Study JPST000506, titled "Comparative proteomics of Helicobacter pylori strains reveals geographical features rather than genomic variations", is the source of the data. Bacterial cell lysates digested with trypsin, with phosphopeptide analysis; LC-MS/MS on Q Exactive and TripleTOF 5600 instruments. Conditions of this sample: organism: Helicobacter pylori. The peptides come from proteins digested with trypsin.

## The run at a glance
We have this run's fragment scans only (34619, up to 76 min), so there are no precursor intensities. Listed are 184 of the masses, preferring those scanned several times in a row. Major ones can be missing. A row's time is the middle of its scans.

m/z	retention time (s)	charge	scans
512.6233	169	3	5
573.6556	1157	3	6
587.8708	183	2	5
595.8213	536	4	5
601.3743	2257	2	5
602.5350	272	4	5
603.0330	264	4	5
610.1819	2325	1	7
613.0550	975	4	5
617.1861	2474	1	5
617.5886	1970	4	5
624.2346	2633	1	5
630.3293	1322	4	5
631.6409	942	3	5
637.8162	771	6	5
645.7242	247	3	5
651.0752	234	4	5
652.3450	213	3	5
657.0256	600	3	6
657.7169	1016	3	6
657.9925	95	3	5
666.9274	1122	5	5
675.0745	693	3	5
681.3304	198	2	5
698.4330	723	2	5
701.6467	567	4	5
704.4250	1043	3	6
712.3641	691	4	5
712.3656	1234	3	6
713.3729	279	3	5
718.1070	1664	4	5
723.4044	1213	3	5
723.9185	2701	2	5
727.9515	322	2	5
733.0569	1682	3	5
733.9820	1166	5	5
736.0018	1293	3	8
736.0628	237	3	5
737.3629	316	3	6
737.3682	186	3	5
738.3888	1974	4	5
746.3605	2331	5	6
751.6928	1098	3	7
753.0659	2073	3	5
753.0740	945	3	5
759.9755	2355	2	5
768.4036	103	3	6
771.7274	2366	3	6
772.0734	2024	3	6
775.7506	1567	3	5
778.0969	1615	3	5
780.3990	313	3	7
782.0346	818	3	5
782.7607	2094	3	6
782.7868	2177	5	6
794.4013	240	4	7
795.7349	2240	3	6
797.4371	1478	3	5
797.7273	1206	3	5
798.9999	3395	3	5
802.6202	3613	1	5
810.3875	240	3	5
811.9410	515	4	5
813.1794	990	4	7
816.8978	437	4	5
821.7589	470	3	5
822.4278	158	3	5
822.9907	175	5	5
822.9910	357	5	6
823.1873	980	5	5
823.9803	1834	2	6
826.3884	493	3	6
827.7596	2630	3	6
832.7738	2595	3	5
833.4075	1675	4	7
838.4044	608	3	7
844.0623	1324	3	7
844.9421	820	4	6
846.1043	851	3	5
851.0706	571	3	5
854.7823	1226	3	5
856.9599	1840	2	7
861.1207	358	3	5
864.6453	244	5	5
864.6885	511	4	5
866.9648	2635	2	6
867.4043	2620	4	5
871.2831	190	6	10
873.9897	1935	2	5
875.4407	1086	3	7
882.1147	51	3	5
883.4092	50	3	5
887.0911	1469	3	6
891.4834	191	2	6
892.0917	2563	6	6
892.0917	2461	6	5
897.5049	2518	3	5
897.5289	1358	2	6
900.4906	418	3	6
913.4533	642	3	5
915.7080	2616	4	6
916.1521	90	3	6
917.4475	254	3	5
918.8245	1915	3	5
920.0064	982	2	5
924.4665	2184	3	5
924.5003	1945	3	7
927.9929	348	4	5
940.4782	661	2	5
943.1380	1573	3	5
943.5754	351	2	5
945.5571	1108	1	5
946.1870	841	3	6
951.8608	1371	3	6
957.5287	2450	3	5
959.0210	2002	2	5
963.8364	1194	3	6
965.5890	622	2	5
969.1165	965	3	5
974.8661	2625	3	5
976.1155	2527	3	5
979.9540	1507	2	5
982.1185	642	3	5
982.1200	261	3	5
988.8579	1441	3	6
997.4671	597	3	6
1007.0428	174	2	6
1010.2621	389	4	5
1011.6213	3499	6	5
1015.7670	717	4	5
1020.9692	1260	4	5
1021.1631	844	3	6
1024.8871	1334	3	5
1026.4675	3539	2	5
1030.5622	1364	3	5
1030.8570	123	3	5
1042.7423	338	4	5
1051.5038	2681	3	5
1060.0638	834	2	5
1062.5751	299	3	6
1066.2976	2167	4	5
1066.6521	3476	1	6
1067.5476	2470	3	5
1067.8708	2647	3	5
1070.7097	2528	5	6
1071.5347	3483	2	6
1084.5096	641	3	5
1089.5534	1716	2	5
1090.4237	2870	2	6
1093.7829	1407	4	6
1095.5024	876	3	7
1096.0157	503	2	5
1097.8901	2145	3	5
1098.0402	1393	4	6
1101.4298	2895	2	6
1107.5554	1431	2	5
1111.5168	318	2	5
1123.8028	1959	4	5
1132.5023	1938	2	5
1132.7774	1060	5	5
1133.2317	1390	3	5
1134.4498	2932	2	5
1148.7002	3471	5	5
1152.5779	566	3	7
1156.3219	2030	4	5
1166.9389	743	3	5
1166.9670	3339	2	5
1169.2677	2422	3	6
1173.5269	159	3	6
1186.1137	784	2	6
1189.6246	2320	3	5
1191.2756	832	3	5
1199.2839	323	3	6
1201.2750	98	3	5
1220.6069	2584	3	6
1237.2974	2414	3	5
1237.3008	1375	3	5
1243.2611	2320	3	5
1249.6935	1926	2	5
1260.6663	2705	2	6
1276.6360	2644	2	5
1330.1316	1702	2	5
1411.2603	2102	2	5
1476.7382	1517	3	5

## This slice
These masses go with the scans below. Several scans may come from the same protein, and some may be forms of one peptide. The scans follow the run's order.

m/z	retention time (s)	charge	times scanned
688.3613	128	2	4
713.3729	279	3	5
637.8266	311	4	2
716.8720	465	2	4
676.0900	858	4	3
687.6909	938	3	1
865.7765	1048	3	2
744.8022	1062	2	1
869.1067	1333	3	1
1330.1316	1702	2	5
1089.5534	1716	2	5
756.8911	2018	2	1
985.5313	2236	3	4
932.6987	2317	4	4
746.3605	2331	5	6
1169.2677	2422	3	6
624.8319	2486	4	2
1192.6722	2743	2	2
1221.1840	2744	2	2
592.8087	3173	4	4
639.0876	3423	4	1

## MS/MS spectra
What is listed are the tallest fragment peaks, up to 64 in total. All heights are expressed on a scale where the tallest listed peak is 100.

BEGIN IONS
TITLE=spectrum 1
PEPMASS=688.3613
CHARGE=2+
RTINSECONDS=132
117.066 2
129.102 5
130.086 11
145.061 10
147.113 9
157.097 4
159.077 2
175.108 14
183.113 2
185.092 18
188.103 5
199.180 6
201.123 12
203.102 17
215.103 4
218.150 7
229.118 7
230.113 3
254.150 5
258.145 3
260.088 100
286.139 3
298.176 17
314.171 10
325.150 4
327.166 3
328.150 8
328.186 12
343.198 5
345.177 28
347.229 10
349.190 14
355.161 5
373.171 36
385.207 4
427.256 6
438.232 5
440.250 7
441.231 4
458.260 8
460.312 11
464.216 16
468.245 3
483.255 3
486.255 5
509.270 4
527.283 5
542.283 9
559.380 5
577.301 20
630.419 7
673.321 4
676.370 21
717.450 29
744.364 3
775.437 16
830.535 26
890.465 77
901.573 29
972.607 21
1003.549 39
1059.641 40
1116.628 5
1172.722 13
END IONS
Peak labels: 147.113 [y1 +K] | 218.150 [y2 +A] | 349.190 [y3 +M] | 464.216 [y4 +D] | 577.301 [y5 +L] | 676.370 [y6 +V] | 775.437 [y7 +V] | 890.465 [y8 +D] | 1003.549 [y9 +I] | 1116.628 [y10 +L] | 145.061 [b2 +SG] | 260.088 [b3 +D] | 373.171 [b4 +L] | 486.255 [b5 +I] | 129.102 [y1-H2O] | 130.086 [y1-NH3] | 201.123 [y2-NH3] | 355.161 [b4-H2O] | 468.245 [b5-H2O] | 117.066 [a2] | 345.177 [a4] | 458.260 [a5] | 215.103 [int(DV)] | 229.118 [int(DL)] | 286.139 [int(GDL)] | 314.171 [int(DVV)] | 328.186 [int(IDV)] | 427.256 [int(IDVV)]
Call: SGDLIDVVLDMAK
Certainty: 0.99
Protein: Universal stress protein HP_0031 (HP_0031, P64649)

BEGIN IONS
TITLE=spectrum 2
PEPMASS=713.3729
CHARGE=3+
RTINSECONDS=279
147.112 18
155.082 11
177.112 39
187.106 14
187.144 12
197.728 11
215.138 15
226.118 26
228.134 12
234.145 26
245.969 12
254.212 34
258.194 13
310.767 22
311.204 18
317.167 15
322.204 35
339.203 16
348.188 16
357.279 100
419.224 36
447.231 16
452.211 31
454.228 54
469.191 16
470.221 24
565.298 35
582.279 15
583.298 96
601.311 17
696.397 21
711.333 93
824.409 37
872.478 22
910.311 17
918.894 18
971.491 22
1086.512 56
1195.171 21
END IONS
Peak labels: 147.112 [y1 +K] | 234.145 [y2 +S] | 348.188 [y3 +N] | 419.224 [y4 +A] | 582.279 [y5 +Y] | 711.333 [y6 +E] | 824.409 [y7 +L] | 971.491 [y8 +F] | 1086.512 [y9 +D] | 601.311 [b6] | 470.221 [b5-H2O] | 583.298 [b6-H2O] | 696.397 [b7-H2O] | 155.082 [int(PG)] | 187.144 [int(LT-CO)] | 215.138 [int(LT)] | 226.118 [int(PGA)] | 339.203 [int(IPGA)] | 454.228 [int(PGALD)]
Call: EGSLTLIPGALDFLEYANSK
Certainty: 0.99
Protein: 5'-nucleotidase, lipoprotein e(P4) family (RGC63_07010, A0A293V141)

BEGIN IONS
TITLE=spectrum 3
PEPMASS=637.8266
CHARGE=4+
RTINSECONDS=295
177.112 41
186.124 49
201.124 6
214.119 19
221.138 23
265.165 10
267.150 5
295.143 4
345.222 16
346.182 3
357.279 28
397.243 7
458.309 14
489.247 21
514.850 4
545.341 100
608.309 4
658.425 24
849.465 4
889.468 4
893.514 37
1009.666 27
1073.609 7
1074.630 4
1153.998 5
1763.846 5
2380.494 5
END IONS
Peak labels: 345.222 [y3 +LGR] | 458.309 [y4 +L] | 545.341 [y5 +S] | 658.425 [y6 +L] | 1073.609 [y10] | 214.119 [b2 +NV] | 186.124 [a2] | 201.124 [int(LS)]
Call: NVSAYSTESVAQHTLAC(cam)ALSLLGR
Certainty: 0.90
Protein: D-2-hydroxyacid dehydrogenase (HGK51_00455, A0ABD7CAA1)

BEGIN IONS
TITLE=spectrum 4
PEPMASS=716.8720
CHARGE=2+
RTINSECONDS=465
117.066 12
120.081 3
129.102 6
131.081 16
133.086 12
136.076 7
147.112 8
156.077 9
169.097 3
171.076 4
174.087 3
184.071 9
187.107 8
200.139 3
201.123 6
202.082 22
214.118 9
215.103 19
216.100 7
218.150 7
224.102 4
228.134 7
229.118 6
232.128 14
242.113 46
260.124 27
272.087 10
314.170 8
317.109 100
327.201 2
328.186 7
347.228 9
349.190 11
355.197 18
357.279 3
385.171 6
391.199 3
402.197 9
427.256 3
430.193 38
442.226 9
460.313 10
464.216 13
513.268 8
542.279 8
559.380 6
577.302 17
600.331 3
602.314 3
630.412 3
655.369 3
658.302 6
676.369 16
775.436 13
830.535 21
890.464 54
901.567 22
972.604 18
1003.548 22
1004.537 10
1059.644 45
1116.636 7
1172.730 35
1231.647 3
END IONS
Relative to scan 1, this peptide measures about 57.02 Da heavier. The peaks in common include that scan's y3, y4, y5, y6, y7, y8, y9 and y10. Moved by the same mass: scan 1's b2 to 202.082, b3 to 317.109, b4 to 430.193.
Peak labels: 147.112 [y1 +K] | 218.150 [y2 +A] | 349.190 [y3 +M] | 464.216 [y4 +D] | 577.302 [y5 +L] | 676.369 [y6 +V] | 775.436 [y7 +V] | 890.464 [y8 +D] | 1003.548 [y9 +I] | 1116.636 [y10 +L] | 202.082 [b2 +(cam)-SG] | 317.109 [b3 +D] | 430.193 [b4 +L] | 658.302 [b6 +ID] | 129.102 [y1-H2O] | 200.139 [y2-H2O] | 201.123 [y2-NH3] | 184.071 [b2-H2O] | 117.066 [a1] | 174.087 [a2] | 402.197 [a4] | 187.107 [int(DV-CO)] | 215.103 [int(DV)] | 229.118 [int(DL)] | 314.170 [int(DVV)] | 328.186 [int(IDV)] | 427.256 [int(IDVV)]
Call: (cam)-SGDLIDVVLDMAK
Certainty: 0.75
Other contenders: something unlisted (prob. 0.25)
Protein: Universal stress protein HP_0031 (HP_0031, P64649), if the peptide is right

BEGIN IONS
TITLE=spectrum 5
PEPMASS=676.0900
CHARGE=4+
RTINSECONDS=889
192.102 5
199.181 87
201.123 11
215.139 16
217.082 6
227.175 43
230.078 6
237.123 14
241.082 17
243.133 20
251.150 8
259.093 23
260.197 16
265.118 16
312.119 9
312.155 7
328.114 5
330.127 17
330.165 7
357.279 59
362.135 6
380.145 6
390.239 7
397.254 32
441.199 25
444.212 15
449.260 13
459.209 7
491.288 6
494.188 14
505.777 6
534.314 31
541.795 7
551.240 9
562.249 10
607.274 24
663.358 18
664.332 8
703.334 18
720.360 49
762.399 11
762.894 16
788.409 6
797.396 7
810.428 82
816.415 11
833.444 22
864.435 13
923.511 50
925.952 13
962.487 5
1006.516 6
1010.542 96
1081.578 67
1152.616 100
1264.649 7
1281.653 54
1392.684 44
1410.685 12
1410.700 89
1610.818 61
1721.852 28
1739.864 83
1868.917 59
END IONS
Peak labels: 260.197 [y2 +IK] | 397.254 [y3 +H] | 534.314 [y4 +H] | 663.358 [y5 +E] | 810.428 [y6 +F] | 923.511 [y7 +L] | 1010.542 [y8 +S] | 505.777 [y8 2+] | 1081.578 [y9 +A] | 1152.616 [y10 +A] | 1281.653 [y11 +E] | 1410.700 [y12 +E] | 762.399 [y13 2+ +L] | 1610.818 [y14 +S] | 1739.864 [y15 +E] | 1868.917 [y16 +E] | 227.175 [b2 +LI] | 390.239 [b3 +Y] | 491.288 [b4 +T] | 720.360 [b6 +DN] | 833.444 [b7 +L] | 962.487 [b8 +E] | 1392.684 [y12-H2O] | 797.396 [y14-NH3 2+] | 1721.852 [y15-H2O] | 925.952 [y16-H2O 2+] | 703.334 [b6-NH3] | 816.415 [b7-NH3] | 199.181 [a2] | 201.123 [int(SL)] | 215.139 [int(LE-CO)] | 217.082 [int(TD)] | 230.078 [int(DN)] | 237.123 [int(YT-CO)] | 241.082 [int(EE-H2O)] | 243.133 [int(LE)] | 251.150 [int(HI)] | 259.093 [int(EE)] | 265.118 [int(YT)] | 312.155 [int(ESL-H2O)] | 330.165 [int(ESL)] | 362.135 [int(YTD-H2O)] | 380.145 [int(YTD)] | 444.212 [int(TDNL)] | 459.209 [int(LEES)] | 494.188 [int(YTDN)] | 551.240 [int(FEHH)] | 762.894 [y13 2+ M+1]
Call: LIYTDNLEESLEEAASLFEHHIK
Certainty: 0.99
Protein: DNA polymerase III subunit delta (RGC53_05155, A0AAW8XDD6)

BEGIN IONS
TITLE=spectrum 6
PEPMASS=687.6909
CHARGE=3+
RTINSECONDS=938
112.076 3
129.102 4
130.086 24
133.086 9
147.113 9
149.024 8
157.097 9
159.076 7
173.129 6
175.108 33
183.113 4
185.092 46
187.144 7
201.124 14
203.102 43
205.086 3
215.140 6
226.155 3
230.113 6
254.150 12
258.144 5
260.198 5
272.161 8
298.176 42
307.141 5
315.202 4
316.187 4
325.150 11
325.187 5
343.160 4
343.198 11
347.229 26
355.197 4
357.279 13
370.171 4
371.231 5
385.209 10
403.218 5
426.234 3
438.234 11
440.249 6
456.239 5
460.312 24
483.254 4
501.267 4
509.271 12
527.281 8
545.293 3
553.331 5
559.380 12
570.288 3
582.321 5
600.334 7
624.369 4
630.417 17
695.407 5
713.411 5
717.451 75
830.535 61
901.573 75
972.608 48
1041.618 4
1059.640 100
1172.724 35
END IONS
Peak labels: none
Call: not identified

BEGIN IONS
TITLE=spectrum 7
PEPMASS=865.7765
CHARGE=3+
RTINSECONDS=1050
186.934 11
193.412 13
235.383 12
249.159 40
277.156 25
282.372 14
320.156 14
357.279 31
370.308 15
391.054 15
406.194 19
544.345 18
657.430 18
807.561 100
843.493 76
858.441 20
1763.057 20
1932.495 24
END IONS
Peak labels: 544.345 [y5] | 657.430 [y6 +L] | 843.493 [y8 +AD] | 277.156 [b2 +YL] | 249.159 [a2]
Call: YLYEILQNLENNNMADLGINIK
Certainty: 0.60
Other contenders: something unlisted (prob. 0.40)
Protein: CfrBI family restriction endonuclease (RGC63_03795, A0AAW8XCH7), if the peptide is right

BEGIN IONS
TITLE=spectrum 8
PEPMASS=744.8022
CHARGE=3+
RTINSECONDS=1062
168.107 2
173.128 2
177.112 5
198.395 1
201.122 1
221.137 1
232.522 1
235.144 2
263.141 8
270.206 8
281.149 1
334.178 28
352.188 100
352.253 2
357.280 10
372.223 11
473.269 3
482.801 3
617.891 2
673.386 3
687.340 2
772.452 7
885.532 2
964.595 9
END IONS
Peak labels: 372.223 [y3 +PQK] | 473.269 [y4 +T] | 673.386 [y6 +SI] | 772.452 [y7 +V] | 885.532 [y8 +L] | 964.595 [b9] | 482.801 [b9 2+]
Call: INRPLVSLALVGLLVSITPQK at M+1
Certainty: 0.90
Protein: Vacuolating cytotoxin autotransporter (vacA, A0A286P1E6)

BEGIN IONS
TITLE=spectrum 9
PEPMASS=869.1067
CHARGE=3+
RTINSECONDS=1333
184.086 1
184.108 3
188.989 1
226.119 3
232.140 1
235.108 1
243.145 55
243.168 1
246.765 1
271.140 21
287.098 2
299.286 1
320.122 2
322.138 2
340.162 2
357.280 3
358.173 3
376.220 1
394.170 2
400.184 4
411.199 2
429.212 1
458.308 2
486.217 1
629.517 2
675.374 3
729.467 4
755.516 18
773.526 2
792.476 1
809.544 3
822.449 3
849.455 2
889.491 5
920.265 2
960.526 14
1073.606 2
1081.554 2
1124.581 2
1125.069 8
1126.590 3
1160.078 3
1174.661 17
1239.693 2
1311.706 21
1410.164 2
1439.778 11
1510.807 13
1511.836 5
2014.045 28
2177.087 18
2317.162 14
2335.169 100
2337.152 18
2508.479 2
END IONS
Compared with scan 3, this peptide measures about 57.02 Da heavier. Shared peaks include that scan's y4 and y10. Shifted by that mass: that scan's b2 to 271.140.
Peak labels: 232.140 [y2 +GR] | 458.308 [y4 +LL] | 729.467 [y7 +ALS] | 889.491 [y8 +C(cam)] | 960.526 [y9 +A] | 1073.606 [y10 +L] | 1174.661 [y11 +T] | 1311.706 [y12 +H] | 1439.778 [y13 +Q] | 1510.807 [y14 +A] | 2014.045 [y19] | 2177.087 [y20 +Y] | 1124.581 [y21 2+ +A] | 2335.169 [y22 +S] | 271.140 [b2 +(cam)-NV] | 358.173 [b3 +S] | 429.212 [b4 +A] | 2317.162 [y22-H2O] | 340.162 [b3-H2O] | 411.199 [b4-H2O] | 243.145 [a2] | 235.108 [int(AY)] | 322.138 [int(SAY)]
Call: (cam)-NVSAYSTESVAQHTLAC(cam)ALSLLGR
Certainty: 0.70
Other contenders: something unlisted (prob. 0.30)
Protein: D-2-hydroxyacid dehydrogenase (HGK51_00455, A0ABD7CAA1), if the peptide is right

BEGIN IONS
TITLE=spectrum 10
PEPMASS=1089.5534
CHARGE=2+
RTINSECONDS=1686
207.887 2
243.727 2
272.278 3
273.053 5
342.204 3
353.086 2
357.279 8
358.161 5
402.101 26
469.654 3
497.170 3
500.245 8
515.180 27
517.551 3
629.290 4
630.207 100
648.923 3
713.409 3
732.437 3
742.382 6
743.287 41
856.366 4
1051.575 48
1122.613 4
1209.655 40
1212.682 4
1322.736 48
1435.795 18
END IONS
Peak labels: 500.245 [y4] | 629.290 [y5 +E] | 742.382 [y6 +L] | 1051.575 [y9 +PVL] | 1122.613 [y10 +A] | 1209.655 [y11 +S] | 1322.736 [y12 +I] | 1435.795 [y13 +I] | 273.053 [b2 +C(pyrocam)E] | 402.101 [b3 +E] | 515.180 [b4 +L] | 630.207 [b5 +D] | 743.287 [b6 +L] | 856.366 [b7 +I] | 497.170 [b4-H2O] | 342.204 [int(LDL)] | 358.161 [int(ELD)]
Call: C(pyrocam)EELDLIISAPVLLEEHSK
Certainty: 0.75
Other contenders: something unlisted (prob. 0.25)
Protein: Carbon-nitrogen hydrolase family protein (HG562_07355, A0AAE7TRI7), if the peptide is right

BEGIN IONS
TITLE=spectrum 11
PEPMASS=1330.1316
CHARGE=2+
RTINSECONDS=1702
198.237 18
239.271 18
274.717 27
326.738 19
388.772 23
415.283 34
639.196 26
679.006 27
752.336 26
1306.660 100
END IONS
Peak labels: 1306.660 [y11] | 752.336 [b6]
Call: ITNEM(ox)FIQMTQPIFDSLMNVDR
Certainty: 0.40
Other contenders: ITNEMFIQM(ox)TQPIFDSLMNVDR (prob. 0.20); something unlisted (prob. 0.40)
Protein: a variant or close relative of Tumor necrosis factor alpha-inducing protein (B0X41_04815, A0A1V3BF18), if the peptide is right

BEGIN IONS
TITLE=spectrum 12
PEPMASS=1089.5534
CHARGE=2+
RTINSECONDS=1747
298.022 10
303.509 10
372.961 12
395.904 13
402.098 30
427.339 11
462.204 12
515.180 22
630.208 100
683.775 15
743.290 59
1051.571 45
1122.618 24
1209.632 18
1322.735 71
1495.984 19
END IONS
Peak labels: 1051.571 [y9] | 1122.618 [y10 +A] | 1209.632 [y11 +S] | 1322.735 [y12 +I] | 402.098 [b3 +C(pyrocam)EE] | 515.180 [b4 +L] | 630.208 [b5 +D] | 743.290 [b6 +L]
Call: C(pyrocam)EELDLIISAPVLLEEHSK
Certainty: 0.40
Other contenders: something unlisted (prob. 0.60)
Protein: Carbon-nitrogen hydrolase family protein (HG562_07355, A0AAE7TRI7), if the peptide is right

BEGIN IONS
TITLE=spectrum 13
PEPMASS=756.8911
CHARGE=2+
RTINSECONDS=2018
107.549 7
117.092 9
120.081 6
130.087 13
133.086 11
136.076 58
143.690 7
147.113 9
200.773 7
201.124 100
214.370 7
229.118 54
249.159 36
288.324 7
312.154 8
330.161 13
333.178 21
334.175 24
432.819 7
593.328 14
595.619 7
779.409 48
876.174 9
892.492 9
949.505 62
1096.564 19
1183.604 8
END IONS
Peak labels: 147.113 [y1 +K] | 333.178 [y3 +GE] | 593.328 [y5 +FL] | 779.409 [y6 +W] | 892.492 [y7 +L] | 949.505 [y8 +G] | 1096.564 [y9 +F] | 1183.604 [y10 +S] | 229.118 [b2 +DL] | 330.161 [b3 +T] | 130.087 [y1-NH3] | 312.154 [b3-H2O] | 201.124 [a2] | 120.081 [imm(F)]
Call: DLTSFGLWFLGEK
Certainty: 0.99
Protein: Transcription-repair-coupling factor (mfd, O26066)

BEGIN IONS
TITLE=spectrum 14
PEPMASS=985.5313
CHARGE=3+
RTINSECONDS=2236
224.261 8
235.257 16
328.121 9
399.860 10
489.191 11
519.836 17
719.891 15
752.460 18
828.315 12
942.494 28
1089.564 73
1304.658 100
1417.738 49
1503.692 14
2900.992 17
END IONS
Peak labels: 942.494 [y8] | 1089.564 [y9 +F] | 1304.658 [y11 +NT] | 1417.738 [y12 +L] | 752.460 [b7] | 719.891 [b13 2+]
Call: DKKPAVILDLDETVLNTFDYAGYLIK
Certainty: 0.60
Other contenders: something unlisted (prob. 0.40)
Protein: a variant or close relative of 5'-nucleotidase, lipoprotein e(P4) family (RGC63_07010, A0A293V141), if the peptide is right

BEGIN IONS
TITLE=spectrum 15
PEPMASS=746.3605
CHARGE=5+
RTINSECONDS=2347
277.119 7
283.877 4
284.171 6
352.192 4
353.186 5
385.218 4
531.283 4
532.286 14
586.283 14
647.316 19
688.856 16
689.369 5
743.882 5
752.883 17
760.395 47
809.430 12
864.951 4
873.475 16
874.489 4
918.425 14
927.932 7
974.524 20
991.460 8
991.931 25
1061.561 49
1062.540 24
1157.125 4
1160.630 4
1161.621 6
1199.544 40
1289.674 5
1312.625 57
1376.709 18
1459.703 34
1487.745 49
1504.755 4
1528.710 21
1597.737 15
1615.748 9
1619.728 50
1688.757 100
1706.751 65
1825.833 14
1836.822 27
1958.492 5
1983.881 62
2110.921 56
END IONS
Peak labels: 284.171 [y2 +HK] | 647.316 [y5 +DFT] | 760.395 [y6 +L] | 873.475 [y7 +I] | 974.524 [y8 +T] | 1061.561 [y9 +S] | 531.283 [y9 2+] | 1160.630 [y10 +V] | 1289.674 [y11 +E] | 1376.709 [y12 +S] | 688.856 [y12 2+] | 1504.755 [y13 +Q] | 752.883 [y13 2+] | 809.430 [y14 2+ +I] | 385.218 [b3 +VRE] | 532.286 [b4 +F] | 991.460 [b8] | 1199.544 [b10 +AH] | 1312.625 [b11 +I] | 1459.703 [b12 +F] | 1619.728 [b13 +C(cam)] | 1706.751 [b14 +S] | 991.931 [b16 2+ +FE] | 2110.921 [b17 +Q] | 1487.745 [y13-NH3] | 743.882 [y13-H2O 2+] | 864.951 [y15-NH3 2+] | 1688.757 [b14-H2O] | 1836.822 [b15-NH3] | 918.425 [b15-H2O 2+] | 277.119 [int(EF)]
Call: VREFTQDDAHIFC(cam)SFEQIQSEVSTILDFTHK
Certainty: 0.75
Other contenders: something unlisted (prob. 0.25)

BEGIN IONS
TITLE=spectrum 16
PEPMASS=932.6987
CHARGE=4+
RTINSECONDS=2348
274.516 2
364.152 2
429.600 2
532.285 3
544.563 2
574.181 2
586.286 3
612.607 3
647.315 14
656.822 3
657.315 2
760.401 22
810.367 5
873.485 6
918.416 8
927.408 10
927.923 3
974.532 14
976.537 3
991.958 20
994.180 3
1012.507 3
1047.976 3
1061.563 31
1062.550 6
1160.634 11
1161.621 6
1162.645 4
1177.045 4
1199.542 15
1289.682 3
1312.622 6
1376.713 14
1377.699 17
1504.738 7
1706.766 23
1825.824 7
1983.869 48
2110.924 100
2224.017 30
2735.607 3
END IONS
Peak labels: 647.315 [y5] | 760.401 [y6 +L] | 873.485 [y7 +I] | 974.532 [y8 +T] | 1061.563 [y9 +S] | 1160.634 [y10 +V] | 1289.682 [y11 +E] | 1376.713 [y12 +S] | 532.285 [b4] | 1199.542 [b10] | 1312.622 [b11 +I] | 656.822 [b11 2+] | 810.367 [b13 2+ +FC(cam)] | 1706.766 [b14 +S] | 927.408 [b15 2+ +F] | 991.958 [b16 2+ +E] | 2110.924 [b17 +Q] | 2224.017 [b18 +I] | 918.416 [b15-H2O 2+] | 364.152 [int(SFE)]
Call: VREFTQDDAHIFC(cam)SFEQIQSEVSTILDFTHK
Certainty: 0.75
Other contenders: something unlisted (prob. 0.25)

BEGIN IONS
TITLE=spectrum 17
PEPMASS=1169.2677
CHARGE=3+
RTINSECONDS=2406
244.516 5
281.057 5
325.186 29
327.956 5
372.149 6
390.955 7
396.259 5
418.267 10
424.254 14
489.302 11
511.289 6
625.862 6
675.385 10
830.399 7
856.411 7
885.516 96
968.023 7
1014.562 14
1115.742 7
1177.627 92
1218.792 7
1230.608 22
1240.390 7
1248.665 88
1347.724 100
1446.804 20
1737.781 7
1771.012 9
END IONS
Peak labels: 418.267 [y4] | 489.302 [y5 +A] | 675.385 [y6 +W] | 885.516 [y8 +PI] | 1014.562 [y9 +E] | 1177.627 [y10 +Y] | 1248.665 [y11 +A] | 1347.724 [y12 +V] | 1446.804 [y13 +V] | 1230.608 [b10] | 325.186 [int(PNL)] | 372.149 [int(NEQ)] | 424.254 [int(PNLV)]
Call: EFLNEQLENIDLNYPNLVVAYEPIWAIGTK
Certainty: 0.90
Protein: a variant or close relative of Triosephosphate isomerase (tpiA, P56076)

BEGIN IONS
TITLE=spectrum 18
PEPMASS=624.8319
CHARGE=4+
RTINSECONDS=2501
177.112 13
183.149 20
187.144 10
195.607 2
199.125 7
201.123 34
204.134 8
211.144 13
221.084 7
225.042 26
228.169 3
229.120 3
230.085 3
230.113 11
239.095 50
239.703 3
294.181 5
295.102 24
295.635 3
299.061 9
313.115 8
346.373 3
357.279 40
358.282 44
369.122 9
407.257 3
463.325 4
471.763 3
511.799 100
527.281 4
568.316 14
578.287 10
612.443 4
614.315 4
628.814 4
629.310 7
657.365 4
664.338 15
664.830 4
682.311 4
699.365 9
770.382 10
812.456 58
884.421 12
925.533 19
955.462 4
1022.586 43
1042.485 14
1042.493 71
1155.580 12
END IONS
Peak labels: 204.134 [y2 +GK] | 568.316 [y5 +HNI] | 770.382 [y7 +SD] | 884.421 [y8 +N] | 955.462 [y9 +A] | 1042.493 [y10 +S] | 1155.580 [y11 +I] | 578.287 [y11 2+] | 628.814 [y12 2+ +T] | 664.338 [y13 2+ +A] | 228.169 [b2 +KV] | 471.763 [b9 2+] | 211.144 [b2-NH3] | 527.281 [b10-NH3 2+]
Call: KVGGKEEITQVATISANSDHNIGK
Certainty: 0.90
Protein: Chaperonin GroEL (groEL, P42383)

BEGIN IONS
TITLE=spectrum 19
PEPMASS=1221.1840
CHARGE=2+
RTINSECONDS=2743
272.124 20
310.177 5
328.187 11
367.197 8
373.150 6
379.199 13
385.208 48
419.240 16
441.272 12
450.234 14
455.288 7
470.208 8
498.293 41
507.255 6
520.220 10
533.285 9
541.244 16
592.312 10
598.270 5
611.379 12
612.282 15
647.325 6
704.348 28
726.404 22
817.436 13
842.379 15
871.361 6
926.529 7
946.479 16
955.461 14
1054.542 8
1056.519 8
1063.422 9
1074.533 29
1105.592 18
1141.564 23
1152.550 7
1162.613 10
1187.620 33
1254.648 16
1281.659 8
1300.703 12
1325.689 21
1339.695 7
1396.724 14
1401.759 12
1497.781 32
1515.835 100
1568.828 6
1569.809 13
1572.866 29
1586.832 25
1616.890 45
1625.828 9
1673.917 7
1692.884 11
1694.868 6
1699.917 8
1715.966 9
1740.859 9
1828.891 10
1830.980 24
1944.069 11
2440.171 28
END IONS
Peak labels: 379.199 [y3 +MTK] | 592.312 [y6 +GGV] | 1105.592 [y11] | 1515.835 [y15] | 1616.890 [y16 +T] | 1715.966 [y17 +V] | 1830.980 [y18 +D] | 1944.069 [y19 +L] | 272.124 [b2 +(cam)-DV] | 385.208 [b3 +L] | 498.293 [b4 +L] | 611.379 [b5 +L] | 726.404 [b6 +D] | 926.529 [b8 +VT] | 1401.759 [y14-NH3] | 367.197 [b3-H2O] | 328.187 [int(LDV)] | 441.272 [int(LLDV)] | 455.288 [int(LLLD)]
Call: (cam)-DVLLLDVTPLSLGIETLGGVMTK
Certainty: 0.35
Other contenders: something unlisted (prob. 0.65)
Protein: Chaperone protein DnaK (dnaK, P55994), if the peptide is right

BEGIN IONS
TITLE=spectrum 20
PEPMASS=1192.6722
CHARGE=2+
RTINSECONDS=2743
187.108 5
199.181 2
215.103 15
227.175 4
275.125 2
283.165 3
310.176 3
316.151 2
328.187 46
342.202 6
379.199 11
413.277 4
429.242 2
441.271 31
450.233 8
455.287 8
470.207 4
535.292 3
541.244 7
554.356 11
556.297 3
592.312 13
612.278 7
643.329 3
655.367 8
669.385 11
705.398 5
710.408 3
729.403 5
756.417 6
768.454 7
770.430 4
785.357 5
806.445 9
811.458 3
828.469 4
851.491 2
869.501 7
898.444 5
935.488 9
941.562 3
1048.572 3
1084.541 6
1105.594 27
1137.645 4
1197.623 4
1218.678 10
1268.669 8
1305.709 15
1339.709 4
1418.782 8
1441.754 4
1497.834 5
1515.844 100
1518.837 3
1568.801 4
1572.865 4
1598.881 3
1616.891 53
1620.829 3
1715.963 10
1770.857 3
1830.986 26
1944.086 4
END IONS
Peak labels: 379.199 [y3 +MTK] | 535.292 [y5 +GV] | 592.312 [y6 +G] | 705.398 [y7 +L] | 806.445 [y8 +T] | 935.488 [y9 +E] | 1048.572 [y10 +I] | 1105.594 [y11 +G] | 1218.678 [y12 +L] | 1305.709 [y13 +S] | 1418.782 [y14 +L] | 1515.844 [y15 +P] | 1616.891 [y16 +T] | 1715.963 [y17 +V] | 1830.986 [y18 +D] | 1944.086 [y19 +L] | 215.103 [b2 +DV] | 328.187 [b3 +L] | 441.271 [b4 +L] | 554.356 [b5 +L] | 669.385 [b6 +D] | 768.454 [b7 +V] | 869.501 [b8 +T] | 1497.834 [y15-H2O] | 1598.881 [y16-H2O] | 310.176 [b3-H2O] | 851.491 [b8-H2O] | 187.108 [a2] | 413.277 [a4] | 199.181 [int(LL-CO)] | 227.175 [int(LL)] | 316.151 [int(DVT)] | 342.202 [int(LLD)] | 455.287 [int(LLLD)]
Call: DVLLLDVTPLSLGIETLGGVMTK
Certainty: 0.99
Protein: Chaperone protein DnaK (dnaK, P55994)

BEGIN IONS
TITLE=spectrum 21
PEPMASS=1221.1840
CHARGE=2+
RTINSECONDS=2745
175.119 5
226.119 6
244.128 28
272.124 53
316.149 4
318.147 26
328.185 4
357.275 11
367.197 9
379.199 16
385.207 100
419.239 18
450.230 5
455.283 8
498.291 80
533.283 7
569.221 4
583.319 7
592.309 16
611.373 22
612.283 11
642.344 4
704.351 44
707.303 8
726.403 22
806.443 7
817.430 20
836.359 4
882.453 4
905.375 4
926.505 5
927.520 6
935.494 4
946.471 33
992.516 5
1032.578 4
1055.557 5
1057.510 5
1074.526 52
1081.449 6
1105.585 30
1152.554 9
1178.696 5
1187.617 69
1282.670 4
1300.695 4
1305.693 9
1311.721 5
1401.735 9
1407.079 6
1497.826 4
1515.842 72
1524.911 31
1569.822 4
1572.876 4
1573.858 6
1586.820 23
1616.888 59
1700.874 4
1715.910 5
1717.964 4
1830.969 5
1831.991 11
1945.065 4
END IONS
Relative to scan 20, the neutral mass is about 57.02 Da heavier. Recurring here: scan 20's y6, y8, y9, y11, y13, y15, y16 and y18. Moved by the same mass: scan 20's b2 to 272.124, b3 to 385.207, b4 to 498.291, b5 to 611.373, b6 to 726.403.
Peak labels: 379.199 [y3 +MTK] | 592.309 [y6 +GGV] | 806.443 [y8 +TL] | 935.494 [y9 +E] | 1105.585 [y11 +GI] | 1305.693 [y13 +SL] | 1515.842 [y15 +PL] | 1616.888 [y16 +T] | 1830.969 [y18 +DV] | 272.124 [b2 +(cam)-DV] | 385.207 [b3 +L] | 498.291 [b4 +L] | 611.373 [b5 +L] | 726.403 [b6 +D] | 926.505 [b8 +VT] | 1497.826 [y15-H2O] | 367.197 [b3-H2O] | 244.128 [a2] | 316.149 [int(DVT)] | 328.185 [int(LDV)] | 455.283 [int(LLLD)]
Call: (cam)-DVLLLDVTPLSLGIETLGGVMTK
Certainty: 0.70
Other contenders: something unlisted (prob. 0.30)
Protein: Chaperone protein DnaK (dnaK, P55994), if the peptide is right

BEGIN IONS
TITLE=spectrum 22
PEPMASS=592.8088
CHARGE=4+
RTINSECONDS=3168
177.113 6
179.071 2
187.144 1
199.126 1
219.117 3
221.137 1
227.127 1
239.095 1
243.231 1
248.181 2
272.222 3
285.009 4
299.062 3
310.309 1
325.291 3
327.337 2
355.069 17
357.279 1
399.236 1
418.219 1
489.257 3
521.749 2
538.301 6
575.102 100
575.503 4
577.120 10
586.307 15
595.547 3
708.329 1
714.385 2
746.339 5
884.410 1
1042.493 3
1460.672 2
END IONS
Peak labels: 884.410 [y8] | 1042.493 [y10 +SA] | 521.749 [y10 2+] | 227.127 [b5-H2O 2+]
Call: VGGKEEITQVATISANSDHNIGK
Certainty: 0.60
Other contenders: something unlisted (prob. 0.40)
Protein: Chaperonin GroEL (groEL, P42383), if the peptide is right

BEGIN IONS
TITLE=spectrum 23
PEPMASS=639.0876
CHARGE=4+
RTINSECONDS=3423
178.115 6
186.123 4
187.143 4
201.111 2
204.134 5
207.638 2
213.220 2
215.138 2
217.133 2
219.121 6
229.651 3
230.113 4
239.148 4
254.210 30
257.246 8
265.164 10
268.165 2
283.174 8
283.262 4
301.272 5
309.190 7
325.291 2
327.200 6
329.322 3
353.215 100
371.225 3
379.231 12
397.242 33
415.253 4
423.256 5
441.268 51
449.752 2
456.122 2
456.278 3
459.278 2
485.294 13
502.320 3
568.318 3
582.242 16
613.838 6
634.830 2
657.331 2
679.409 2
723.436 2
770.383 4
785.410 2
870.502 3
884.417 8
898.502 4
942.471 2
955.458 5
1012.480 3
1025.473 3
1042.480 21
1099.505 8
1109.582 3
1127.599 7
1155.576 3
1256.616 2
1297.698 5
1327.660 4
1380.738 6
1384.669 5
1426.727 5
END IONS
Compared with scan 18, the neutral mass is about 57.02 Da heavier. Shared peaks include scan 18's y2, y5, y7, y8, y9, y10 and y11.
Peak labels: 204.134 [y2 +GK] | 568.318 [y5 +HNI] | 770.383 [y7 +SD] | 884.417 [y8 +N] | 955.458 [y9 +A] | 1042.480 [y10 +S] | 1155.576 [y11 +I] | 1256.616 [y12 +T] | 1327.660 [y13 +A] | 1426.727 [y14 +V] | 186.123 [b1 +(cam)-K] | 785.410 [b7] | 898.502 [b8 +I] | 449.752 [b8 2+] | 1127.599 [b10 +TQ] | 613.838 [b11 2+ +V] | 1297.698 [b12 +A] | 1025.473 [y10-NH3] | 268.165 [b2-NH3] | 1109.582 [b10-H2O] | 1380.738 [b13-H2O] | 870.502 [a8] | 634.830 [precursor-NH3 4+]
Call: (cam)-KVGGKEEITQVATISANSDHNIGK
Certainty: 0.55
Other contenders: K(cam)VGGKEEITQVATISANSDHNIGK (prob. 0.20); KVGGK(cam)EEITQVATISANSDHNIGK (prob. 0.05); something unlisted (prob. 0.20)
Protein: Chaperonin GroEL (groEL, P42383), if the peptide is right

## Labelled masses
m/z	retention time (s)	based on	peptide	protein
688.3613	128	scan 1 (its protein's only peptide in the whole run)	SGDLIDVVLDMAK	HP_0031 (rests on one peptide)
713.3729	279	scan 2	EGSLTLIPGALDFLEYANSK	5'-nucleotidase, lipoprotein e(P4) family (A0A293V141)
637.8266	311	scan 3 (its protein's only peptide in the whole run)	NVSAYSTESVAQHTLAC(cam)ALSLLGR	D-2-hydroxyacid dehydrogenase (A0ABD7CAA1) (rests on one peptide)
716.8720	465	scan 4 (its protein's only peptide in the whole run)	(cam)-SGDLIDVVLDMAK (uncertain)	HP_0031, if the peptide is right (rests on one peptide)
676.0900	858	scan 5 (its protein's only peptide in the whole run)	LIYTDNLEESLEEAASLFEHHIK	DNA polymerase III subunit delta (A0AAW8XDD6) (rests on one peptide)
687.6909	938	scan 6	not assigned	-
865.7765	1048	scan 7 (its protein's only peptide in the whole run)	YLYEILQNLENNNMADLGINIK (uncertain)	CfrBI family restriction endonuclease (A0AAW8XCH7), if the peptide is right (rests on one peptide)
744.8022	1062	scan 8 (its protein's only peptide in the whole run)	INRPLVSLALVGLLVSITPQK at M+1	vacA (rests on one peptide)
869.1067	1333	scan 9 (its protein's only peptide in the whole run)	(cam)-NVSAYSTESVAQHTLAC(cam)ALSLLGR (uncertain)	D-2-hydroxyacid dehydrogenase (A0ABD7CAA1), if the peptide is right (rests on one peptide)
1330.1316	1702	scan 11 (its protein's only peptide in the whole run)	ITNEM(ox)FIQMTQPIFDSLMNVDR (only a guess)	a variant or close relative of Tumor necrosis factor alpha-inducing protein (A0A1V3BF18), if the peptide is right (rests on one peptide)
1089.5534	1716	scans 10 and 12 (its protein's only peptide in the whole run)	C(pyrocam)EELDLIISAPVLLEEHSK (uncertain)	Carbon-nitrogen hydrolase family protein (A0AAE7TRI7), if the peptide is right (rests on one peptide)
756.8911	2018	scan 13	DLTSFGLWFLGEK	mfd
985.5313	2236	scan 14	DKKPAVILDLDETVLNTFDYAGYLIK (uncertain)	a variant or close relative of 5'-nucleotidase, lipoprotein e(P4) family (A0A293V141), if the peptide is right
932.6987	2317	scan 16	VREFTQDDAHIFC(cam)SFEQIQSEVSTILDFTHK (uncertain)	-
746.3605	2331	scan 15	VREFTQDDAHIFC(cam)SFEQIQSEVSTILDFTHK (uncertain)	-
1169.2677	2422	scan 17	EFLNEQLENIDLNYPNLVVAYEPIWAIGTK	a variant or close relative of tpiA
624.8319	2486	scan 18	KVGGKEEITQVATISANSDHNIGK	groEL
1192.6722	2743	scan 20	DVLLLDVTPLSLGIETLGGVMTK	dnaK
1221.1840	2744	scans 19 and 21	(cam)-DVLLLDVTPLSLGIETLGGVMTK (uncertain)	dnaK, if the peptide is right
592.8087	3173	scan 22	VGGKEEITQVATISANSDHNIGK (uncertain)	groEL, if the peptide is right
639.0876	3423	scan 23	(cam)-KVGGKEEITQVATISANSDHNIGK (uncertain)	groEL, if the peptide is right